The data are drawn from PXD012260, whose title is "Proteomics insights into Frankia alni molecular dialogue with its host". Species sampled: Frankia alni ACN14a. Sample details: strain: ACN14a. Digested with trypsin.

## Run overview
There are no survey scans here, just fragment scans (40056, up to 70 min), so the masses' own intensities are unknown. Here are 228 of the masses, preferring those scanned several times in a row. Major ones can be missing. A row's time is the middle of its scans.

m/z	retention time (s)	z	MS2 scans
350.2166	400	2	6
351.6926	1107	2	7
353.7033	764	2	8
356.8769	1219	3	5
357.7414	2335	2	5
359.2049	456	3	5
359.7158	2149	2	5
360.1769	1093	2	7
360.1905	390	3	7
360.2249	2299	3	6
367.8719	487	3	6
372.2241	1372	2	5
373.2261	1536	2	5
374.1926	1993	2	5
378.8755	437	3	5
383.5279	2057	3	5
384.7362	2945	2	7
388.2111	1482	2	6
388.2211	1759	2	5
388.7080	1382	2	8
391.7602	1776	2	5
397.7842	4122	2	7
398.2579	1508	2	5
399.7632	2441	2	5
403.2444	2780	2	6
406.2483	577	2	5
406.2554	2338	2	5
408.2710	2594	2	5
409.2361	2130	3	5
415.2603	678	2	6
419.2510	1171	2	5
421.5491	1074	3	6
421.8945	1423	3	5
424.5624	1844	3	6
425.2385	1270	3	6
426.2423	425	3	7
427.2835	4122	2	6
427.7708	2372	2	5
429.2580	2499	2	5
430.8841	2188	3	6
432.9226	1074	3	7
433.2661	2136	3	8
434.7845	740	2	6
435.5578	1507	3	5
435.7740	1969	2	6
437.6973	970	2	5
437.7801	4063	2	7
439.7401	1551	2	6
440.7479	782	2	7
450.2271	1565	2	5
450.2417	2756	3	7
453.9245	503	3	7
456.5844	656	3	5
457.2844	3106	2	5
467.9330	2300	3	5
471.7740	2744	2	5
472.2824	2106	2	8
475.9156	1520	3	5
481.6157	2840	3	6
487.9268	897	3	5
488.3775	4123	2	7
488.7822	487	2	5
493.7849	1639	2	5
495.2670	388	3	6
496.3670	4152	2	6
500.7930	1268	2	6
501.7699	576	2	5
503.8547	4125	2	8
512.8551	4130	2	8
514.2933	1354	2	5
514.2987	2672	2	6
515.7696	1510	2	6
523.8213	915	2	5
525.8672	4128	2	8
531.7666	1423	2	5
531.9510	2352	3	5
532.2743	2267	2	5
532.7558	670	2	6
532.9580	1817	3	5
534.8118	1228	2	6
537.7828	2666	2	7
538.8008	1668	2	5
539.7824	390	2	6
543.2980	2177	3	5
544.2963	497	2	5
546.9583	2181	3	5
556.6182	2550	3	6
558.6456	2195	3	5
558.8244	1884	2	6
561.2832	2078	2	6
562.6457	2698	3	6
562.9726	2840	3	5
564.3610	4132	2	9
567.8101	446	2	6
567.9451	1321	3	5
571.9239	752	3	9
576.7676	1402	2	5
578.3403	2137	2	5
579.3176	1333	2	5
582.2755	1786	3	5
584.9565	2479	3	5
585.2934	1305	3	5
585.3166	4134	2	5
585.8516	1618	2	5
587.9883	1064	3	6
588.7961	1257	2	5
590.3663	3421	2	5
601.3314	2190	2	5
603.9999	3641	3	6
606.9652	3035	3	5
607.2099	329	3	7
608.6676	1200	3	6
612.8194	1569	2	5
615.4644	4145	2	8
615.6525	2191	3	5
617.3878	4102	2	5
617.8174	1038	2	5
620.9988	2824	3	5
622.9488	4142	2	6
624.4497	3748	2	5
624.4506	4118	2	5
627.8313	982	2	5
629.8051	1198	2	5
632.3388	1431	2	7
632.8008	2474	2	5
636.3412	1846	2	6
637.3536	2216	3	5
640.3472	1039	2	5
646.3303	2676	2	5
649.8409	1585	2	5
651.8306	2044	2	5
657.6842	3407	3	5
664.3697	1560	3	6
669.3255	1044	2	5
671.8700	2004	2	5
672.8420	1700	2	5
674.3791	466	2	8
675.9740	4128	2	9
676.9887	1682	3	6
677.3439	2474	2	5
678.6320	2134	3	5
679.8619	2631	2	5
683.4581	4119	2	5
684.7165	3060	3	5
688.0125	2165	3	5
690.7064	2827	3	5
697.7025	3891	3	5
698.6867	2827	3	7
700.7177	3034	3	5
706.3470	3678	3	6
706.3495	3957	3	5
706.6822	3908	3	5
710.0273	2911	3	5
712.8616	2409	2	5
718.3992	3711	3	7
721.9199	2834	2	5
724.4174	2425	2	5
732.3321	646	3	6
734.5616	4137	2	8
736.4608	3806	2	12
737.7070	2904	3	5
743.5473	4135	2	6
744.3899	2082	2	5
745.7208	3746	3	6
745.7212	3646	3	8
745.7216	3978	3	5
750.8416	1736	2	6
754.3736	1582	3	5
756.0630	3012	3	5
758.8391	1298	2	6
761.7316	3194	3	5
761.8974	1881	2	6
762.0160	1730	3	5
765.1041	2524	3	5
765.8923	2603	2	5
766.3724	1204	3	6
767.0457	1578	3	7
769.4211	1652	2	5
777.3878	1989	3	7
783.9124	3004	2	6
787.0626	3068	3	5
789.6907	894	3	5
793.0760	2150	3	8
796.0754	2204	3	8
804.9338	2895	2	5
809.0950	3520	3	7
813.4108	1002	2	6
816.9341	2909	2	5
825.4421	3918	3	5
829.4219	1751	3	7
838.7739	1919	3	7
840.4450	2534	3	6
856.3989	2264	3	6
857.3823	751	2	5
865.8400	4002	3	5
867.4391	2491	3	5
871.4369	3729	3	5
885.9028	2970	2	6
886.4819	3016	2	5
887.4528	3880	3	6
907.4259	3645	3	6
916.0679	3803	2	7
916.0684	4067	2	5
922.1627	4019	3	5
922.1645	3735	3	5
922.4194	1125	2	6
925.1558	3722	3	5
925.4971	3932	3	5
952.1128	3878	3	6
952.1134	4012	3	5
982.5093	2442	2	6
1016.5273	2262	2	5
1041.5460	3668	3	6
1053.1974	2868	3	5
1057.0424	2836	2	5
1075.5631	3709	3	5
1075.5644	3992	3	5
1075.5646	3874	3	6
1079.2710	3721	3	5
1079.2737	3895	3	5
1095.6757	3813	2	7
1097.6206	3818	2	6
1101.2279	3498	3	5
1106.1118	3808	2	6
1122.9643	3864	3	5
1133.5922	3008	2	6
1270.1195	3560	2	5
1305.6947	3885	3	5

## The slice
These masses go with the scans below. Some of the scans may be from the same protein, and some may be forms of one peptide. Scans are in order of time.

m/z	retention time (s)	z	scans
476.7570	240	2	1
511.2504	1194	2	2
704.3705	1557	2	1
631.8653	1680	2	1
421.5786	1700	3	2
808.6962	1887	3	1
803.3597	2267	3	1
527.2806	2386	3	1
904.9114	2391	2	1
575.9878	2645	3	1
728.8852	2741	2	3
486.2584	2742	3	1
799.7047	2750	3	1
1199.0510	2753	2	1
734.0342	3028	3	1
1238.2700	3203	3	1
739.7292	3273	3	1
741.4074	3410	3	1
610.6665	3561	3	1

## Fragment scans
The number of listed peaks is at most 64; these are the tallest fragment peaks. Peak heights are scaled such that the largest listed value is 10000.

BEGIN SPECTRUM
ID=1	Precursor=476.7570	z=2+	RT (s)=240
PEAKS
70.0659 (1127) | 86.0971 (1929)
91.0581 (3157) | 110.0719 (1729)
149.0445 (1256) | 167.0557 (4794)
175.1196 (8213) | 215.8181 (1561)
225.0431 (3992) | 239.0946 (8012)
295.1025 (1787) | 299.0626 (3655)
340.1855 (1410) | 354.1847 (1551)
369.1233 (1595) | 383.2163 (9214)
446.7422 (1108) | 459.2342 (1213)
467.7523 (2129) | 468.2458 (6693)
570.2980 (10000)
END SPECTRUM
Fragment ions: imm L/I 86.0971, imm H 110.0719, y1 175.1196, b7^2 354.1847, y3 383.2163, parent-H2O^2 467.7523, parent-NH3^2 468.2458, b6 570.2980
Matches:
* GGLRADHAR: 0.90
Source protein: Bifunctional NAD(P)H-hydrate repair enzyme (nnrD, Q0RRN2)

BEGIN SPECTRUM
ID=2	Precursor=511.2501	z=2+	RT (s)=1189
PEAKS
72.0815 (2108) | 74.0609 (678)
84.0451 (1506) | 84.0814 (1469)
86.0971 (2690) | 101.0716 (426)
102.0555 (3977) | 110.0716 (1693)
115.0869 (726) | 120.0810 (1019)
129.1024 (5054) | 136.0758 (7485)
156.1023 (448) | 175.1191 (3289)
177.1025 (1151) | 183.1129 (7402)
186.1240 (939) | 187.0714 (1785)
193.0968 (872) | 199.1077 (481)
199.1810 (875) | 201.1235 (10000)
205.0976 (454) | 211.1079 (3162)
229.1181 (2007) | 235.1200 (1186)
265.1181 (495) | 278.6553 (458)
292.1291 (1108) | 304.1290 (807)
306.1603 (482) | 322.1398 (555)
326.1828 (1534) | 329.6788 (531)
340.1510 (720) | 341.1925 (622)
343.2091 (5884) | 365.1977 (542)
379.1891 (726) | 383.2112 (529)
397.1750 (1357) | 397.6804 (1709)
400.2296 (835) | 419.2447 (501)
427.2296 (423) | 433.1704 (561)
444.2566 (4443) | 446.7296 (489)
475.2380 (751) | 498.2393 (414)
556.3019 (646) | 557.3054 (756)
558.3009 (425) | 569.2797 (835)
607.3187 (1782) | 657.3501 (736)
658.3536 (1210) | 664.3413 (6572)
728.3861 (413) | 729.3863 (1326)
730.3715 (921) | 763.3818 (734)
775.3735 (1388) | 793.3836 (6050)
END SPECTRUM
Fragment ions: imm V 72.0815, imm T 74.0609, imm E-H2O 84.0451, a1 102.0555, imm Y 136.0758, y1 175.1191, internal-EG 187.0714, internal-TP 199.1077, a2 201.1235, b2-H2O 211.1079, b2 229.1181, internal-YT 265.1181, internal-GYT-H2O 304.1290, internal-GYT 322.1398, y3-NH3 326.1828, b3-H2O 340.1510, y3 343.2091, b4-H2O 397.1750, y4-NH3 427.2296, y4 444.2566, y8^2 446.7296, y5 607.3187, y6 664.3413, y7-H2O 775.3735, y7 793.3836
Matches:
* EVEGYTPAR: 0.99
Source protein: Branched-chain amino acid aminotransferase (FRAAL4661, Q0RGT3)
Probable second peptide in the scan: AGYATHIMR (2+), giving b3 292.1291, y2 306.1603, y3 419.2447, y4 556.3019, y5 657.3501, y6 728.3861

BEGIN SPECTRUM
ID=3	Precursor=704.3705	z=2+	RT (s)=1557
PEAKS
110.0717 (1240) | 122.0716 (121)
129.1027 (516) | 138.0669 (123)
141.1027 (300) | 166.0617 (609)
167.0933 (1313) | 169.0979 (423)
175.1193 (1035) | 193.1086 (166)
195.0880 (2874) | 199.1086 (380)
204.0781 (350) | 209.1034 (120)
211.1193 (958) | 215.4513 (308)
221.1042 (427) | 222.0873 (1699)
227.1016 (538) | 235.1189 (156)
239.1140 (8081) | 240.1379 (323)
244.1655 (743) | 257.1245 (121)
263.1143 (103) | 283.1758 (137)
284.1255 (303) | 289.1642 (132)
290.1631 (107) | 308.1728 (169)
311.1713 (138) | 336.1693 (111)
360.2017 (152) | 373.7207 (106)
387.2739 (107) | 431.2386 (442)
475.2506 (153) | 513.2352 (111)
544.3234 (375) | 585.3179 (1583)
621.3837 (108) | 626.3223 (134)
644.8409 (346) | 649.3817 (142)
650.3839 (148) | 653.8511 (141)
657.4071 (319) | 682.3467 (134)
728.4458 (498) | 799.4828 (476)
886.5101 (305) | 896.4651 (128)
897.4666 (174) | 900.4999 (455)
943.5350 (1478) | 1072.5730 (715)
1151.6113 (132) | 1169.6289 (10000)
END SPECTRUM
Fragment ions: imm H 110.0717, y1 175.1193, internal-PE-CO 199.1086, a2 211.1193, b2-H2O 221.1042, internal-PE 227.1016, internal-HP 235.1189, b2 239.1140, internal-AAGG 257.1245, internal-PEG 284.1255, y3 289.1642, a3 308.1728, b3 336.1693, y4 360.2017, y5 431.2386, internal-PEGSAA 513.2352, y6 544.3234, y13^2 585.3179, y14-H2O^2 644.8409, y14^2 653.8511, y7 657.4071, y8 728.4458, y9 799.4828, y10 886.5101, y11 943.5350, y12 1072.5730, y13-H2O 1151.6113, y13 1169.6289
Matches:
* THPEGSAALLAAGGR: 0.99
Source protein: Bifunctional NAD(P)H-hydrate repair enzyme (nnrD, Q0RRN2)

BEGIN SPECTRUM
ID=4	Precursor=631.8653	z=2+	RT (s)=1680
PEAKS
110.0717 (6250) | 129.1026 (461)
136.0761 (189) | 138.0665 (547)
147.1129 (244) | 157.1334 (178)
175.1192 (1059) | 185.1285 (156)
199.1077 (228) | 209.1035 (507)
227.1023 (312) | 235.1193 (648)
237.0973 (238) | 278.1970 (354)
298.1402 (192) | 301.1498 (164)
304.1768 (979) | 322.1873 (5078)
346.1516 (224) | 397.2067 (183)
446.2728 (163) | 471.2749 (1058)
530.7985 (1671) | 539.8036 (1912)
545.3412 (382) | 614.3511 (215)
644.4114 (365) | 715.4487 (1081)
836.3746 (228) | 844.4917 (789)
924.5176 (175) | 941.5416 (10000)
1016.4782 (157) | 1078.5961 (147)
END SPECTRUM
Fragment ions: imm H 110.0717, a2 157.1334, y1 175.1192, b2 185.1285, internal-PE-CO 199.1077, internal-AH 209.1035, internal-PE 227.1023, internal-HP 235.1193, internal-PEA 298.1402, b3-H2O 304.1768, b3 322.1873, internal-PEAV 397.2067, y4 446.2728, y9^2 471.2749, y10-H2O^2 530.7985, y10^2 539.8036, y5 545.3412, y6 644.4114, y7 715.4487, y8 844.4917, y9-NH3 924.5176, y9 941.5416, y10 1078.5961
Matches:
* LAHPEAVVTAVR: 0.99
Source protein: Bifunctional NAD(P)H-hydrate repair enzyme (nnrD, Q0RRN2)

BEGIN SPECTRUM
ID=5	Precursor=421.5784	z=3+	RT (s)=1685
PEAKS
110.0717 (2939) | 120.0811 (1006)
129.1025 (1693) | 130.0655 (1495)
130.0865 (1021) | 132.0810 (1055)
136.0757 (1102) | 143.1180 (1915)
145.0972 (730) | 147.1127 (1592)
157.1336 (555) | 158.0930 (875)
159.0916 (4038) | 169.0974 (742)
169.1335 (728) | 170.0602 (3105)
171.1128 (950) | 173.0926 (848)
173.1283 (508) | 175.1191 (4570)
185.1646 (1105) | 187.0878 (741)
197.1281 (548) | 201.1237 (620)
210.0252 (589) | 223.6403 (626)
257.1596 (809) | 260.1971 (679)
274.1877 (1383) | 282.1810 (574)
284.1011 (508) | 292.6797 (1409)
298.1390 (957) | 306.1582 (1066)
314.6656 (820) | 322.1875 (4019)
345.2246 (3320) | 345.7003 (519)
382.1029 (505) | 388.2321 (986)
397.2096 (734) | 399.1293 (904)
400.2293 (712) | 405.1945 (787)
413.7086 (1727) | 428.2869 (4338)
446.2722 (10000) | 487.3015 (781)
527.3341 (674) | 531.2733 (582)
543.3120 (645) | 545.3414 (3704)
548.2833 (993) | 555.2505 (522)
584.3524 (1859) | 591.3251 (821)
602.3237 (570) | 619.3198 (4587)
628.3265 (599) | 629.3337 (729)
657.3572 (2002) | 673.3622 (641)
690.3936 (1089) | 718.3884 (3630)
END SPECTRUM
The same neutral mass as scan 4, in a different charge state and at about the same time. Recurring here: that scan's b3, y1, y4 and y5.
Fragment ions: imm H 110.0717, internal-AV-CO 143.1180, internal-TA-CO 145.0972, a2 157.1336, y1-NH3 158.0930, internal-AV 171.1128, internal-TA 173.0926, internal-VT-CO 173.1283, y1 175.1191, internal-VT 201.1237, y4^2 223.6403, y2-NH3 257.1596, y2 274.1877, internal-PEA 298.1390, internal-AHP 306.1582, b3 322.1875, y3 345.2246, internal-PEAV 397.2096, b8-H2O^2 400.2293, y4 446.2722, y5-H2O 527.3341, y5 545.3414, b5 548.2833, a6 591.3251, b6 619.3198, a7 690.3936, b7 718.3884
Matches:
* LAHPEAVVTAVR: 0.99
Source protein: Bifunctional NAD(P)H-hydrate repair enzyme (nnrD, Q0RRN2)

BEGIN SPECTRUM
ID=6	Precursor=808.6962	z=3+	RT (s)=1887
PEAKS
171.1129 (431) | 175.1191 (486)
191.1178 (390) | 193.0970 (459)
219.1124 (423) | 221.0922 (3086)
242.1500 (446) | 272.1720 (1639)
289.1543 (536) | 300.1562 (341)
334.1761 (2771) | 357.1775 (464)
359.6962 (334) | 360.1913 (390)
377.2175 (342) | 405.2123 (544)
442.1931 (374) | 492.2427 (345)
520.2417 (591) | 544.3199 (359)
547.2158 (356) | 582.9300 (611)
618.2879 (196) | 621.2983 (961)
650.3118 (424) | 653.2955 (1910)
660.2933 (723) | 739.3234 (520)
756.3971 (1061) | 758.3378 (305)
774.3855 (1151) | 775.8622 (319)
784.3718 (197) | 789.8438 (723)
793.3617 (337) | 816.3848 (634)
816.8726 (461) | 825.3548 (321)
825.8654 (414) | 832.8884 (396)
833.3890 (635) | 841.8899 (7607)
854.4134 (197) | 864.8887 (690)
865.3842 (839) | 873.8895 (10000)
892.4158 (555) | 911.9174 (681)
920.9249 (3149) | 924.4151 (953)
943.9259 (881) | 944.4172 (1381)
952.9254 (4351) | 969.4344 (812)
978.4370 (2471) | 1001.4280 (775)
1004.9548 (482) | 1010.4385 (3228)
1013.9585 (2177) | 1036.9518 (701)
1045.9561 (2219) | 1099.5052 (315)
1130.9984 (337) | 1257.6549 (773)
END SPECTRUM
Fragment ions: internal-GL 171.1129, a2 193.0970, b2 221.0922, internal-GLA 242.1500, internal-LAD 300.1562, b3 334.1761, internal-GLAD 357.1775, a4 377.2175, b4 405.2123, internal-PATGD 442.1931, a5 492.2427, b5 520.2417, y6 618.2879, y12-CH4SO^2 621.2983, y12^2 653.2955, b7-H2O 660.2933, y14^2 739.3234, y7 774.3855, y15^2 789.8438, y16-CH4SO^2 793.3617, y16^2 825.3548, y17-CH4SO^2 841.8899, y17-H2O^2 864.8887, y17-NH3^2 865.3842, y17^2 873.8895, y18-CH4SO^2 892.4158, y19-CH4SO^2 920.9249, y18^2 924.4151, y19-H2O^2 943.9259, y19-NH3^2 944.4172, y19^2 952.9254, y9-NH3 969.4344, y20-H2O^2 1001.4280, y21-CH4SO^2 1013.9585, y21-H2O^2 1036.9518, y21^2 1045.9561, y23^2 1130.9984
Matches:
* YGLADGTPATGDM(ox)TAPDRGVGRDD: 0.99
Source protein: Secreted protein (Partial) (FRAAL3695, Q0RJH4)

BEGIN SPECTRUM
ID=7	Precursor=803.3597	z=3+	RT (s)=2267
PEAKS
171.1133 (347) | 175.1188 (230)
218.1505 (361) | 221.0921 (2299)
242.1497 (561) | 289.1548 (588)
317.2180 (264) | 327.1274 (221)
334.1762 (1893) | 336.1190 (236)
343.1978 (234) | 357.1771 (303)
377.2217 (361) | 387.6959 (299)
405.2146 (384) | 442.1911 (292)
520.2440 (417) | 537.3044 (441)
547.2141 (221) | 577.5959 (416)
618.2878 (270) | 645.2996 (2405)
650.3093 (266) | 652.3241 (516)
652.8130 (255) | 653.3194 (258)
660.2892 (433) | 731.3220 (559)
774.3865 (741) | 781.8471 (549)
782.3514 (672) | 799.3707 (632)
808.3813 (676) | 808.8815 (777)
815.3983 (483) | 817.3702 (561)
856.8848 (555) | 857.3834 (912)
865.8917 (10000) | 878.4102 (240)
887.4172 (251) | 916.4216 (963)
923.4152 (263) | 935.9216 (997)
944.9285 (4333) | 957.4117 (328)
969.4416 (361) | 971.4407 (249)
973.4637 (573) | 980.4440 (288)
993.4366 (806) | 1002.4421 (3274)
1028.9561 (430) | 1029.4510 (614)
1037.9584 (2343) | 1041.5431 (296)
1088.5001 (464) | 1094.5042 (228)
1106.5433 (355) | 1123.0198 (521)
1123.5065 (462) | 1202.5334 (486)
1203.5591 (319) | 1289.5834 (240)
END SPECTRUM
Compared with scan 6, the neutral mass is about 16.01 Da lighter. Shared peaks include that scan's b2, b3, b4, b5, y6 and y7. Shifted by that mass, divided by the ion's charge: scan 6's y12^2 to 645.2996, y14^2 to 731.3220, y15^2 to 781.8471, y17^2 to 865.8917, y18^2 to 916.4216.
Fragment ions: internal-GL 171.1133, b2 221.0921, b3 334.1762, internal-GLAD 357.1771, a4 377.2217, y7^2 387.6959, b4 405.2146, internal-PATGD 442.1911, b5 520.2440, y6 618.2878, y12^2 645.2996, y14^2 731.3220, y7 774.3865, y15^2 781.8471, y15^2 M+1 782.3514, y16^2 817.3702, y17-H2O^2 856.8848, y17-NH3^2 857.3834, y17^2 865.8917, y18^2 916.4216, y19-H2O^2 935.9216, y19^2 944.9285, y9-NH3 969.4416, y21-H2O^2 1028.9561, y21-NH3^2 1029.4510, y21^2 1037.9584, y22^2 1094.5042, y23^2 1123.0198, y12 1289.5834
Matches:
* YGLADGTPATGDMTAPDRGVGRDD: 0.90
Source protein: Secreted protein (Partial) (FRAAL3695, Q0RJH4)
Probable second peptide in the scan: AGLTSQAYKDAVNNGTYDGYVAK (3+), giving y2 218.1505, b3 242.1497, y3 317.2180, b4 343.1978, y5 537.3044, y7 815.3983, y9 973.4637, b11 1106.5433

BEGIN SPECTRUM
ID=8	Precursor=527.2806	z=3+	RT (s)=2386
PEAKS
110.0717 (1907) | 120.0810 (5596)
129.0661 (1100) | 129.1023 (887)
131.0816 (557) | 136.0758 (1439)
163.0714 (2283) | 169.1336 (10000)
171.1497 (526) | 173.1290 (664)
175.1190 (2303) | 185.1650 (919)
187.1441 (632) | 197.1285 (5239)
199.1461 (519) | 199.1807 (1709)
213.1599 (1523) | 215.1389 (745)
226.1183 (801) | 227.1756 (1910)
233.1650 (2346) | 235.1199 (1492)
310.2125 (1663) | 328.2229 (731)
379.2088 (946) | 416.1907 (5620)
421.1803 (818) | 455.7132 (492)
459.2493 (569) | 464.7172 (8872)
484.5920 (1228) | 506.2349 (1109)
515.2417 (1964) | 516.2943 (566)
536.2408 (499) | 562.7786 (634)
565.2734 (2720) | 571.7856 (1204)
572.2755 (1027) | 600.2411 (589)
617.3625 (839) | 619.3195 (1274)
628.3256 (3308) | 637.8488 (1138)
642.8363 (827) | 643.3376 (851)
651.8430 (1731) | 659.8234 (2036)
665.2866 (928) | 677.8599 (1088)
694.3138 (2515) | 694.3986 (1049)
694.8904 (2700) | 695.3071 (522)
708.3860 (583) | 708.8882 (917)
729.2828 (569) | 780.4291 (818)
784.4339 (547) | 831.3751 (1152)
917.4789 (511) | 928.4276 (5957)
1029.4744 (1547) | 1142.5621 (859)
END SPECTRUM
Fragment ions: imm H 110.0717, imm F 120.0810, b2 129.0661, internal-PV-CO 169.1336, y1 175.1190, internal-VL-CO 185.1650, internal-LT-CO 187.1441, internal-PV 197.1285, internal-LL-CO 199.1807, internal-VL 213.1599, internal-LT 215.1389, b3 226.1183, internal-LL 227.1756, internal-PH 235.1199, internal-PVL 310.2125, internal-LLT 328.2229, y3 379.2088, y7^2 416.1907, internal-PHEG 421.1803, y8-H2O^2 455.7132, y8^2 464.7172, y13^3 484.5920, y9-H2O^2 506.2349, y9^2 515.2417, y10-H2O^2 562.7786, y5 565.2734, y10^2 571.7856, y11-H2O^2 619.3195, y11^2 628.3256, y12^2 677.8599, y6 694.3138, y7 831.3751, y8 928.4276, y9 1029.4744, y10 1142.5621
Matches:
* GAPVLLTPHEGEFGR: 0.99
Source protein: Bifunctional NAD(P)H-hydrate repair enzyme (nnrD, Q0RRN2)

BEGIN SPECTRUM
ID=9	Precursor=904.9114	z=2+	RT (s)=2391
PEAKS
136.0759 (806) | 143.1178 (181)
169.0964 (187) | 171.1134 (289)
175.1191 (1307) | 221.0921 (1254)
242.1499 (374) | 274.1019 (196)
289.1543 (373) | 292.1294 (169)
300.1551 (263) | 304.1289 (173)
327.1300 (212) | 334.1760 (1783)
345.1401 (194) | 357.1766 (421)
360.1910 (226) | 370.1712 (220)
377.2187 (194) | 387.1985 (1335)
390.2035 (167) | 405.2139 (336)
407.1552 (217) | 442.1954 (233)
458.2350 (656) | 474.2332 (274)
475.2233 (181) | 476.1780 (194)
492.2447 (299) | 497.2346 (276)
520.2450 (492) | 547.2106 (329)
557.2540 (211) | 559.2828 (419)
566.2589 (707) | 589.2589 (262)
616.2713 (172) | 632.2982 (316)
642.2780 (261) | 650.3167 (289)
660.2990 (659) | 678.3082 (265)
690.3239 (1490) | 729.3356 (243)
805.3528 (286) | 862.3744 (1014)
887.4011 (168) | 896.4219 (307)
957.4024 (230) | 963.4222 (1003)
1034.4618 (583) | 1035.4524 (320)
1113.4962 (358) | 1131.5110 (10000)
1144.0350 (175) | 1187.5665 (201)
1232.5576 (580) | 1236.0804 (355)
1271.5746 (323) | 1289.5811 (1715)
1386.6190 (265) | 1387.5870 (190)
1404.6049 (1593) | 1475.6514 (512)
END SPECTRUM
Against scan 7, the neutral mass is about 599.25 Da lighter. Shared peaks include scan 7's b2, b3, b4 and b5. Shifted by that mass, divided by the ion's charge: scan 7's y12 to 690.3239 (y6 here), y17^2 to 566.2589 (y11^2 here).
Fragment ions: imm Y 136.0759, internal-GL-CO 143.1178, internal-PA 169.0964, internal-GL 171.1134, y1 175.1191, b2 221.0921, internal-GLA 242.1499, internal-DGT 274.1019, internal-LAD 300.1551, b3 334.1760, internal-ADGT 345.1401, internal-GLAD 357.1766, y3-NH3 370.1712, a4 377.2187, y3 387.1985, b4 405.2139, internal-PATGD 442.1954, y4 458.2350, a5 492.2447, b5 520.2450, y11-H2O^2 557.2540, y5 559.2828, y11^2 566.2589, a7 650.3167, b7-H2O 660.2990, b7 678.3082, y6 690.3239, y7 805.3528, y8 862.3744, y9 963.4222, y10 1034.4618, y11-H2O 1113.4962, y11 1131.5110, y12 1232.5576, y13-H2O 1271.5746, y13 1289.5811, y14-NH3 1387.5870, y14 1404.6049, y15 1475.6514
Matches:
* YGLADGTPATGDMTAPDR: 0.99
Source protein: Secreted protein (Partial) (FRAAL3695, Q0RJH4)

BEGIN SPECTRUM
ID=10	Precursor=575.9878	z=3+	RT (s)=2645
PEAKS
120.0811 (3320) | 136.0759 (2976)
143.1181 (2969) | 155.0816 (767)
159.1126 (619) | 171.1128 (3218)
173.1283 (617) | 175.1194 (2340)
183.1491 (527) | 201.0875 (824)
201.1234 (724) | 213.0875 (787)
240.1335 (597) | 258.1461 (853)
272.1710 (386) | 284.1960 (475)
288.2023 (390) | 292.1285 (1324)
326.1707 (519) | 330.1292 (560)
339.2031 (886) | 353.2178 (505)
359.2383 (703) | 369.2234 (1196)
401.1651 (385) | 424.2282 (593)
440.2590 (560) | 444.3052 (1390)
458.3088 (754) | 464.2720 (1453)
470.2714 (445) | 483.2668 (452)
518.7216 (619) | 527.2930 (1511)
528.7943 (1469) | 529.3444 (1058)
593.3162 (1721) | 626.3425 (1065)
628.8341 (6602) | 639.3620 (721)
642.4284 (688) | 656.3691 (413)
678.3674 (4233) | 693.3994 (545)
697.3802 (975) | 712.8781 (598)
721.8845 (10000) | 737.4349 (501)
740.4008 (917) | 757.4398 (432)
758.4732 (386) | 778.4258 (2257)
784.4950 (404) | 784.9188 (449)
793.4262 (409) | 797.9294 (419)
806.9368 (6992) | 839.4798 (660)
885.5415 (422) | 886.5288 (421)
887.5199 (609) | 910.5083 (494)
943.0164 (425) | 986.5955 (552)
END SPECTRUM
Fragment ions: a2 143.1181, b2 171.1128, internal-LS-CO 173.1283, y1 175.1194, internal-AE 201.0875, internal-LS 201.1234, internal-PD 213.0875, internal-GLS-H2O 240.1335, internal-GLS 258.1461, b3 284.1960, y2 288.2023, internal-AEE 330.1292, b4-H2O 353.2178, internal-AEEA 401.1651, y3 444.3052, y8^2 464.2720, y9^2 528.7943, y10^2 593.3162, y11^2 628.8341, y5-NH3 639.3620, y12^2 678.3674, y13-H2O^2 712.8781, y13^2 721.8845, y6-NH3 740.4008, y6 757.4398, y14^2 778.4258, y15-H2O^2 797.9294, y15^2 806.9368, y7-NH3 839.4798, y8-NH3 910.5083
Matches:
* LGLSVAEEAVTPDRIR: 0.99
Source protein: Branched-chain amino acid aminotransferase (FRAAL4661, Q0RGT3)

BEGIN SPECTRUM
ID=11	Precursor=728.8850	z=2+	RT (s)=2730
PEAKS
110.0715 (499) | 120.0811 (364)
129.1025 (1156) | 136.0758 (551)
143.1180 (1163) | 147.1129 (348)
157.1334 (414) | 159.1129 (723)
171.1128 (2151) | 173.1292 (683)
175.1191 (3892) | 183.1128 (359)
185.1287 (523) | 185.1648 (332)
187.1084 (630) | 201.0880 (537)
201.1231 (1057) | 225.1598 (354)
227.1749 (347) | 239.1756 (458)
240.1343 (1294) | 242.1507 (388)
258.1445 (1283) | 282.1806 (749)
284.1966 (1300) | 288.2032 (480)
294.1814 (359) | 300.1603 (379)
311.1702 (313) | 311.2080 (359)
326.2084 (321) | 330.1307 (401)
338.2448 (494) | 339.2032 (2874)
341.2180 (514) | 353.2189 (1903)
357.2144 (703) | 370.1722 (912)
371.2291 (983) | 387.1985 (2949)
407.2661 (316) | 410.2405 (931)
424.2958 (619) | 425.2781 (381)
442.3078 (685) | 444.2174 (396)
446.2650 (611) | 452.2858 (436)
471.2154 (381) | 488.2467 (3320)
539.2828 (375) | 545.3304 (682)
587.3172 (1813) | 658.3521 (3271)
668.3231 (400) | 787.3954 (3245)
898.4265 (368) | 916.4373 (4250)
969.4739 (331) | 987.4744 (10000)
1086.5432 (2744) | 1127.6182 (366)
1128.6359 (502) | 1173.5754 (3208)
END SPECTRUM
Against scan 10, the neutral mass is about 269.19 Da lighter. Recurring here: that scan's b2, b3 and y1. Shifted by that mass: that scan's y6 to 488.2467 (y4 here).
Fragment ions: a2 143.1180, internal-SV-CO 159.1129, b2 171.1128, internal-LS-CO 173.1292, y1 175.1191, internal-LS-H2O 183.1128, internal-SV 187.1084, internal-AE 201.0880, internal-LS 201.1231, internal-GLS-H2O 240.1343, internal-GLS 258.1445, b3 284.1966, internal-AEE 330.1307, b4-H2O 353.2189, internal-GLSV 357.2144, y3-NH3 370.1722, b4 371.2291, y3 387.1985, b5-H2O 452.2858, y4-NH3 471.2154, y4 488.2467, y5 587.3172, y6 658.3521, y7 787.3954, y8-H2O 898.4265, y8 916.4373, y9 987.4744, y10 1086.5432, y11 1173.5754
Matches:
* LGLSVAEEAVTPDR: 0.99
Source protein: Branched-chain amino acid aminotransferase (FRAAL4661, Q0RGT3)

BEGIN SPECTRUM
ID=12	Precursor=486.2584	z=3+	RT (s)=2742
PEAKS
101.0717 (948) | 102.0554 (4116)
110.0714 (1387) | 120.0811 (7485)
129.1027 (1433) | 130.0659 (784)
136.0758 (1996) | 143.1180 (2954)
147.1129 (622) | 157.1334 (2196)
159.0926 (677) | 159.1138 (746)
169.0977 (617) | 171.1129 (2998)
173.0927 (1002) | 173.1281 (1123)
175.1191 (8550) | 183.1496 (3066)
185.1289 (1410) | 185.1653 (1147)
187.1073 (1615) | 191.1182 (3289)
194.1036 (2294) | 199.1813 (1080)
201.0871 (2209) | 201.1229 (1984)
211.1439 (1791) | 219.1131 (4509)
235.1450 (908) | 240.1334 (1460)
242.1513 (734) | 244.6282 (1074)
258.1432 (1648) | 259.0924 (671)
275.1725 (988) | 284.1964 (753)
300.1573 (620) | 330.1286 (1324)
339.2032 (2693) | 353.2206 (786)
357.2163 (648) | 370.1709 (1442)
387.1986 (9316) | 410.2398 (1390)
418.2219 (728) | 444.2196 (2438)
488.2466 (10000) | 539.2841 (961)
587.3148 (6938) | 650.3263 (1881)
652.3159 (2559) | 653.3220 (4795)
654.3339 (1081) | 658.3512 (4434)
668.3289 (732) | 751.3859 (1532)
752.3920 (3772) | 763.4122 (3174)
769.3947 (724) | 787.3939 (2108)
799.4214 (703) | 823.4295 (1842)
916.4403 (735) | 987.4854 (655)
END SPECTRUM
The same neutral mass as scan 11, at another charge and at about the same time. Shared peaks include scan 11's y1, y3, y4, y5, y6, y7, y8 and y9.
Fragment ions: imm E 102.0554, a2 143.1180, b2 171.1129, y1 175.1191, y3^2 194.1036, internal-GLS-H2O 240.1334, y4^2 244.6282, internal-GLS 258.1432, b3 284.1964, internal-VAE 300.1573, internal-AEE 330.1286, b4-H2O 353.2206, internal-GLSV 357.2163, y3-NH3 370.1709, y3 387.1986, y4 488.2466, y5 587.3148, y6 658.3512, y7 787.3939, b8 799.4214, y8 916.4403, y9 987.4854
Matches:
* LGLSVAEEAVTPDR: 0.99
Source protein: Branched-chain amino acid aminotransferase (FRAAL4661, Q0RGT3)

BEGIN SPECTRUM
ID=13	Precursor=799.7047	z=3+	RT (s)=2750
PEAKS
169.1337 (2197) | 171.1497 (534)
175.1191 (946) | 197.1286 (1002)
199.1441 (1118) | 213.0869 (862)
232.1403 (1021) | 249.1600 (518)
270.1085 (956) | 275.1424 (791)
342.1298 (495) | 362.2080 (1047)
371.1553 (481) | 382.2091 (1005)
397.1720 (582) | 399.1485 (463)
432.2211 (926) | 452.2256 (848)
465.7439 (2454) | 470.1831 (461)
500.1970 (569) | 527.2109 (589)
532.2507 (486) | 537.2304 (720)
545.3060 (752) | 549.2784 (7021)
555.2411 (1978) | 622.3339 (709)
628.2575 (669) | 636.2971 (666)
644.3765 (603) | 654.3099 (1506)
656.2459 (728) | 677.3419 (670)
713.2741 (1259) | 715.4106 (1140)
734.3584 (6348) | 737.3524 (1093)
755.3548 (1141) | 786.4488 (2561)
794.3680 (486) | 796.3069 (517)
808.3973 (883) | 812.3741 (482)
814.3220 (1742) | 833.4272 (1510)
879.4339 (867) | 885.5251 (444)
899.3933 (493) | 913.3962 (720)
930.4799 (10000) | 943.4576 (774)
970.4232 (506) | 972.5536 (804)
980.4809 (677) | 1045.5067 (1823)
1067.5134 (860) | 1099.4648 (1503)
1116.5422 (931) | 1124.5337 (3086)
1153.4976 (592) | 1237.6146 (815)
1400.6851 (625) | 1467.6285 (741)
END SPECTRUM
Fragment ions: internal-PV-CO 169.1337, y1 175.1191, internal-PV 197.1286, internal-PD 213.0869, y2 232.1403, b3 270.1085, y5^2 275.1424, internal-PDE 342.1298, internal-TGPD 371.1553, internal-PVGQ 382.2091, internal-GPDE 399.1485, y4 452.2256, y9^2 465.7439, y5-NH3 532.2507, b6-H2O 537.2304, y5 549.2784, b6 555.2411, b7-H2O 636.2971, b7 654.3099, y6 677.3419, y7 734.3584, b8-H2O 737.3524, b8 755.3548, b9-H2O 794.3680, b9 812.3741, y8 833.4272, y9 930.4799, y10 1045.5067, y11 1116.5422, b12 1153.4976, b15 1467.6285
Matches:
* DGPDGLVTGPDEQADPVGQPGYGR: 0.99
Source protein: Branched-chain amino acid aminotransferase (FRAAL4661, Q0RGT3)

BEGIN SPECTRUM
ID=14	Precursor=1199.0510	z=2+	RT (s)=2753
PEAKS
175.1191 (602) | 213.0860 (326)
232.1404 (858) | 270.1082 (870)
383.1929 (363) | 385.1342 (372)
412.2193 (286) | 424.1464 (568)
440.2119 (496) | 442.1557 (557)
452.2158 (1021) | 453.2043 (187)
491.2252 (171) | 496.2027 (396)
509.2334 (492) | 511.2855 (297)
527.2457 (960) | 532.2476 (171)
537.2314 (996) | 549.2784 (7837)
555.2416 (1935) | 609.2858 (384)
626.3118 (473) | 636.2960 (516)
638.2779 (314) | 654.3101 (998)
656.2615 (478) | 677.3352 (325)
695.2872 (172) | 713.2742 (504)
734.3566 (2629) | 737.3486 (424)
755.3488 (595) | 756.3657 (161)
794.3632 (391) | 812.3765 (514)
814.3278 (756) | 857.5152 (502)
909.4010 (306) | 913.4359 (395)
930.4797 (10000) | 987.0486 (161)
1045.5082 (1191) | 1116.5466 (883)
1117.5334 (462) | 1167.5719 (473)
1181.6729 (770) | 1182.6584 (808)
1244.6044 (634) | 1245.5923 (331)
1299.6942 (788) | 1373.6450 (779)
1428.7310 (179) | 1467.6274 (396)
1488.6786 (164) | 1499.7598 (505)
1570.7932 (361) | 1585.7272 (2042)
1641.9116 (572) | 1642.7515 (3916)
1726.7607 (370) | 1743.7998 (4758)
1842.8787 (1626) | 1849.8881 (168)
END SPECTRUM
Same neutral mass as scan 13, in a different charge state and at about the same time. The peaks in common include scan 13's y1, y2, y5, y6, y7, y9, y10 and y11.
Fragment ions: y1 175.1191, internal-PD 213.0860, y2 232.1404, b3 270.1082, internal-PDGL 383.1929, b4 385.1342, b5-H2O 424.1464, b5 442.1557, a6 527.2457, y5-NH3 532.2476, b6-H2O 537.2314, y5 549.2784, b6 555.2416, a7 626.3118, b7-H2O 636.2960, b7 654.3101, y6 677.3352, y7 734.3566, b8-H2O 737.3486, b8 755.3488, b9-H2O 794.3632, b9 812.3765, y9 930.4797, y10 1045.5082, y11 1116.5466, y12 1244.6044, y13 1373.6450, b15 1467.6274, y14 1488.6786, y15 1585.7272, y16 1642.7515, y17-NH3 1726.7607, y17 1743.7998, y18 1842.8787
Matches:
* DGPDGLVTGPDEQADPVGQPGYGR: 0.99
Source protein: Branched-chain amino acid aminotransferase (FRAAL4661, Q0RGT3)

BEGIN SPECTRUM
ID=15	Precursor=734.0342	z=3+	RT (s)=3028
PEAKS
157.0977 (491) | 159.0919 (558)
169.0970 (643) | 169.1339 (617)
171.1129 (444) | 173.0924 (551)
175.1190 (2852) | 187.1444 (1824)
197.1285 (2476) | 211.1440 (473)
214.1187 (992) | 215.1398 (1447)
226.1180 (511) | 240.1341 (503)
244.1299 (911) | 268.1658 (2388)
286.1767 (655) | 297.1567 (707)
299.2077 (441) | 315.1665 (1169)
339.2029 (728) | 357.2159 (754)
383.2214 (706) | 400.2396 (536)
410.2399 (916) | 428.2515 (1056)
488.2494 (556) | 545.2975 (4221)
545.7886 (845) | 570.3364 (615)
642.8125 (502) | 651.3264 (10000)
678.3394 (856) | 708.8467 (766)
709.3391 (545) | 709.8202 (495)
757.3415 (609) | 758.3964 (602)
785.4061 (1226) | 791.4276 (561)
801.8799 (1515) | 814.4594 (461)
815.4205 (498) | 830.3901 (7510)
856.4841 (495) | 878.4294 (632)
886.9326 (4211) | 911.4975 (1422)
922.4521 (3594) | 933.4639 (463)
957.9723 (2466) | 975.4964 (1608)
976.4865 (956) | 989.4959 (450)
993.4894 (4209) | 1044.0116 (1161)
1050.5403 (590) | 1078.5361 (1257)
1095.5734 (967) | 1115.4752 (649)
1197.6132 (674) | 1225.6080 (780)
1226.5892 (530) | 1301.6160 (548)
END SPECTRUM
Fragment ions: imm W 159.0919, internal-LG 171.1129, internal-TA 173.0924, y1 175.1190, a2 187.1444, b2-H2O 197.1285, internal-AAA 214.1187, b2 215.1398, internal-TAA-H2O 226.1180, internal-TAA 244.1299, b3-H2O 268.1658, b3 286.1767, internal-TAAA 315.1665, b4-H2O 339.2029, b4 357.2159, b5-H2O 410.2399, b5 428.2515, y12-NH3^2 642.8125, y12^2 651.3264, y13^2 708.8467, y14^2 801.8799, y15^2 830.3901, y16^2 886.9326, y17^2 922.4521, y9 933.4639, y18^2 957.9723, y19^2 993.4894, y20^2 1044.0116
Matches:
* LTAAALGWDPDRTTADLAADR: 0.90
Source protein: Bifunctional NAD(P)H-hydrate repair enzyme (nnrD, Q0RRN2)

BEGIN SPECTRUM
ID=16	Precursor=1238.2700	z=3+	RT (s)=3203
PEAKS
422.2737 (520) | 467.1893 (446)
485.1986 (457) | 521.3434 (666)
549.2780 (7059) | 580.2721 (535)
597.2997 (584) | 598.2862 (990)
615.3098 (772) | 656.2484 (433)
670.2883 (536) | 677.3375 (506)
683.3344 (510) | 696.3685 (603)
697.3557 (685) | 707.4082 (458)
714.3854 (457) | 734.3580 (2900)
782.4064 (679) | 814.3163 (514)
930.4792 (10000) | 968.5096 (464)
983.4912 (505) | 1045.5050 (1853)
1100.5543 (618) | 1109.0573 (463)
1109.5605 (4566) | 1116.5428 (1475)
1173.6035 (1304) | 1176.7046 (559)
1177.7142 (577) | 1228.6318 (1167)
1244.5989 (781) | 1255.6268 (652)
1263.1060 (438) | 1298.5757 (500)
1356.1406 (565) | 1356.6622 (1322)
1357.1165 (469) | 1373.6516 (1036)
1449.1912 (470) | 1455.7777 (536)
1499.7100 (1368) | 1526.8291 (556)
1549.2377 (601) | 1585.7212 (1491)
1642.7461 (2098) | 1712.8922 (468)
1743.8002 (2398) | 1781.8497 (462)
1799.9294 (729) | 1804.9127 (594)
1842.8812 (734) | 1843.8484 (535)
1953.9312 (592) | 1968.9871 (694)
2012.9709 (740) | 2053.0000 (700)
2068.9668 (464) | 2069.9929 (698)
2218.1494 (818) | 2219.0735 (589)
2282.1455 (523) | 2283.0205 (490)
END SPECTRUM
Fragment ions: b6-NH3 485.1986, y5 549.2780, b7-H2O 597.2997, b7-NH3 598.2862, b7 615.3098, internal-PDEQAD 656.2484, y6 677.3375, b8-H2O 696.3685, b8-NH3 697.3557, b8 714.3854, y7 734.3580, y9 930.4792, b10-H2O 983.4912, y10 1045.5050, y11 1116.5428, y12 1244.5989, y25^2 1263.1060, y27^2 1356.1406, y13 1373.6516, y28^2 1449.1912, y29^2 1499.7100, y30^2 1549.2377, y15 1585.7212, y16 1642.7461, y17 1743.8002, y18 1842.8812, b20 1968.9871, y20 2012.9709, b21-NH3 2053.0000
Matches:
* GTAASNLVTWSVKDGPDGLVTGPDEQADPVGQPGYGR isolated at M+1: 0.99
Source protein: Branched-chain amino acid aminotransferase (FRAAL4661, Q0RGT3)

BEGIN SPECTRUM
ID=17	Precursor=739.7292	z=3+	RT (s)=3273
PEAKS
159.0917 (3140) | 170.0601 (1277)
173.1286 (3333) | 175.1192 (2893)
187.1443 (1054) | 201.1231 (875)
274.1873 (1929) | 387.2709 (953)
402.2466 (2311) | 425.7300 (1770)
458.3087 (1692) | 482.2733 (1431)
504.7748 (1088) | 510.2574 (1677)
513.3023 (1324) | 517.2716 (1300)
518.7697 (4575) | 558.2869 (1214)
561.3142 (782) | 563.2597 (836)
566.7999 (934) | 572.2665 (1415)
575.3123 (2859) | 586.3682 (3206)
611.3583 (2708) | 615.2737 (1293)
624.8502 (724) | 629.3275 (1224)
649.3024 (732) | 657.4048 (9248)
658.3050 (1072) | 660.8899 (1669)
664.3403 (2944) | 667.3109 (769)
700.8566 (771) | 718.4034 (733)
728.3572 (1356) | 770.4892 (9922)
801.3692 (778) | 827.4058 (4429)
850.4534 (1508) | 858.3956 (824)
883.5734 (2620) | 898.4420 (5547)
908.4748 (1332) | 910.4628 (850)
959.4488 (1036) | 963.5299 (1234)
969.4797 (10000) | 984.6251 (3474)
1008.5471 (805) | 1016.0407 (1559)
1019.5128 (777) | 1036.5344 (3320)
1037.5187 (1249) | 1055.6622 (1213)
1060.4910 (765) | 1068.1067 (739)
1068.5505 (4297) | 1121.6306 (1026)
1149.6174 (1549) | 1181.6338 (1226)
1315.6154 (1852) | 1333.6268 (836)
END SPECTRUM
Fragment ions: imm W 159.0917, y1 175.1192, y2 274.1873, y3 402.2466, b9-NH3^2 510.2574, y4 517.2716, b9^2 518.7697, b10-NH3^2 566.7999, b10^2 575.3123, b11^2 624.8502, y5 664.3403, y6 827.4058, y7 898.4420, b8 908.4748, y8 969.4797, y18^2 1016.0407, b9-NH3 1019.5128, b9 1036.5344, y9 1068.5505, b10 1149.6174, y10 1181.6338
Matches:
* WPQRPATAQLVAAYFDQVR: 0.90
Source protein: Branched-chain amino acid aminotransferase (FRAAL4661, Q0RGT3)

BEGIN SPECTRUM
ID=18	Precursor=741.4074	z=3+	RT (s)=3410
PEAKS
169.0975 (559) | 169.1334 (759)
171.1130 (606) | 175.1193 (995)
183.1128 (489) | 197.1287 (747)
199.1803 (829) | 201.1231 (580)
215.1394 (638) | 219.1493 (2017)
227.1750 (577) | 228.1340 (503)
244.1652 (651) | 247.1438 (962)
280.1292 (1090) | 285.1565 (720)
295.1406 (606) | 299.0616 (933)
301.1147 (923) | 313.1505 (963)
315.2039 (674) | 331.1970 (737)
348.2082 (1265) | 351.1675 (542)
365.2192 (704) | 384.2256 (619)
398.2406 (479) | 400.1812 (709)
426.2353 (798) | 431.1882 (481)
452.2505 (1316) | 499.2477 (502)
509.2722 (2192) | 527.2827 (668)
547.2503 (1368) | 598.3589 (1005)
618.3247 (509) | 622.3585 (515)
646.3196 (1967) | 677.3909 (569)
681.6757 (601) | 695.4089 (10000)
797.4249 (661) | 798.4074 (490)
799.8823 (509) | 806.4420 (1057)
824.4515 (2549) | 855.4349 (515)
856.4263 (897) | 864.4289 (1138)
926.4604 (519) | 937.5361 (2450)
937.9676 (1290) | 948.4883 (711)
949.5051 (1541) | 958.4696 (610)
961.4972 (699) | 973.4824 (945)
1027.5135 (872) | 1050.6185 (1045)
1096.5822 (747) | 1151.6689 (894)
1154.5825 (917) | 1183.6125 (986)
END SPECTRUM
Fragment ions: internal-VP-CO 169.1334, internal-AV 171.1130, internal-VP 197.1287, internal-LL-CO 199.1803, internal-LT 215.1394, a2 219.1493, internal-LL 227.1750, internal-NL 228.1340, y2 244.1652, b2 247.1438, internal-GGAV 285.1565, internal-PTN-H2O 295.1406, internal-DGGA 301.1147, internal-PTN 313.1505, y3 331.1970, y7^2 348.2082, internal-PPVA 365.2192, y4-H2O 384.2256, internal-PTNL 426.2353, internal-PPVAS 452.2505, internal-PTNLT 527.2827, b6 547.2503, y6 598.3589, a7 618.3247, b7 646.3196, y7 695.4089, y8-H2O 806.4420, y8 824.4515, y9 937.5361, b10 958.4696, y10 1050.6185, y11 1151.6689, b12-H2O 1154.5825
Matches:
* VFDGGAVPTNLTLLEPPVASPK: 0.99
Source protein: Secreted protein (Partial) (FRAAL3695, Q0RJH4)

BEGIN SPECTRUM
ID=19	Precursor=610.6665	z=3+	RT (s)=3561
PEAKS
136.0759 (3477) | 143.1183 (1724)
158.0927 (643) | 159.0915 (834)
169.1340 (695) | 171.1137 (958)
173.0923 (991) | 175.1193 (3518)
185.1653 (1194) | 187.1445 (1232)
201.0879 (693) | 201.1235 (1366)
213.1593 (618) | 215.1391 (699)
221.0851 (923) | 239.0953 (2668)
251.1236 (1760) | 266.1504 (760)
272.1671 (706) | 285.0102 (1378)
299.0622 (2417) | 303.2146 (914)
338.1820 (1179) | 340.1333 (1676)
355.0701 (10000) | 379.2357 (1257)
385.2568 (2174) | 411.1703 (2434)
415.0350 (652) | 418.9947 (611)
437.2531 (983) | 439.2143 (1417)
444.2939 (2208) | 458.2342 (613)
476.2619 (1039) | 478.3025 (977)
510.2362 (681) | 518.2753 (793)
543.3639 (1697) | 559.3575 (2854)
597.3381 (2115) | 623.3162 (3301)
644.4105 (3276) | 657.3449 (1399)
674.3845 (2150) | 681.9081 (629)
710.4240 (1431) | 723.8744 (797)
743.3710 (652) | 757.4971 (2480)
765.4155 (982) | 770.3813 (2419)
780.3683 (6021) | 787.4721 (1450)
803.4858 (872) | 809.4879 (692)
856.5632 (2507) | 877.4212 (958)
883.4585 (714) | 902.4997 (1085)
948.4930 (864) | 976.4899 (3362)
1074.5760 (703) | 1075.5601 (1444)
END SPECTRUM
Fragment ions: nothing assigned
Matches: not identified

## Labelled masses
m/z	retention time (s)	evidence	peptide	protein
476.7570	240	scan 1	GGLRADHAR	nnrD
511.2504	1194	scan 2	EVEGYTPAR	Branched-chain amino acid aminotransferase (Q0RGT3)
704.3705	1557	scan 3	THPEGSAALLAAGGR	nnrD
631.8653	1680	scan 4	LAHPEAVVTAVR	nnrD
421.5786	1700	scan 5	LAHPEAVVTAVR	nnrD
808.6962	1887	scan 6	YGLADGTPATGDM(ox)TAPDRGVGRDD	Secreted protein (Partial) (Q0RJH4)
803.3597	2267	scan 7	YGLADGTPATGDMTAPDRGVGRDD	Secreted protein (Partial) (Q0RJH4)
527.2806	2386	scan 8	GAPVLLTPHEGEFGR	nnrD
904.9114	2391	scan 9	YGLADGTPATGDMTAPDR	Secreted protein (Partial) (Q0RJH4)
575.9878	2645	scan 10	LGLSVAEEAVTPDRIR	Branched-chain amino acid aminotransferase (Q0RGT3)
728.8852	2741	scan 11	LGLSVAEEAVTPDR	Branched-chain amino acid aminotransferase (Q0RGT3)
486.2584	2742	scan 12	LGLSVAEEAVTPDR	Branched-chain amino acid aminotransferase (Q0RGT3)
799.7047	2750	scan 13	DGPDGLVTGPDEQADPVGQPGYGR	Branched-chain amino acid aminotransferase (Q0RGT3)
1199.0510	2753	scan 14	DGPDGLVTGPDEQADPVGQPGYGR	Branched-chain amino acid aminotransferase (Q0RGT3)
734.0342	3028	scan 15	LTAAALGWDPDRTTADLAADR	nnrD
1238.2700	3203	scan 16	GTAASNLVTWSVKDGPDGLVTGPDEQADPVGQPGYGR isolated at M+1	Branched-chain amino acid aminotransferase (Q0RGT3)
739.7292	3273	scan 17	WPQRPATAQLVAAYFDQVR	Branched-chain amino acid aminotransferase (Q0RGT3)
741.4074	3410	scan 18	VFDGGAVPTNLTLLEPPVASPK	Secreted protein (Partial) (Q0RJH4)
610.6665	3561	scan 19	no label	-

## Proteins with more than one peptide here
- Scans 1, 3, 4, 5, 8 and 15: 5 peptides of Bifunctional NAD(P)H-hydrate repair enzyme (nnrD, Q0RRN2). These scans cover residues 85-99, 133-141, 318-329 and 396-431 of its 535 residues.
- Scans 2, 10, 11, 12, 13, 14, 16 and 17: 6 peptides of Branched-chain amino acid aminotransferase (FRAAL4661, Q0RGT3). These scans cover residues 243-258 and 277-341 of its 342 residues.
- Scans 6, 7, 9 and 18: 3 peptides of Secreted protein (Partial) (FRAAL3695, Q0RJH4). These scans cover residues 163-184 and 191-214 of its 214 residues.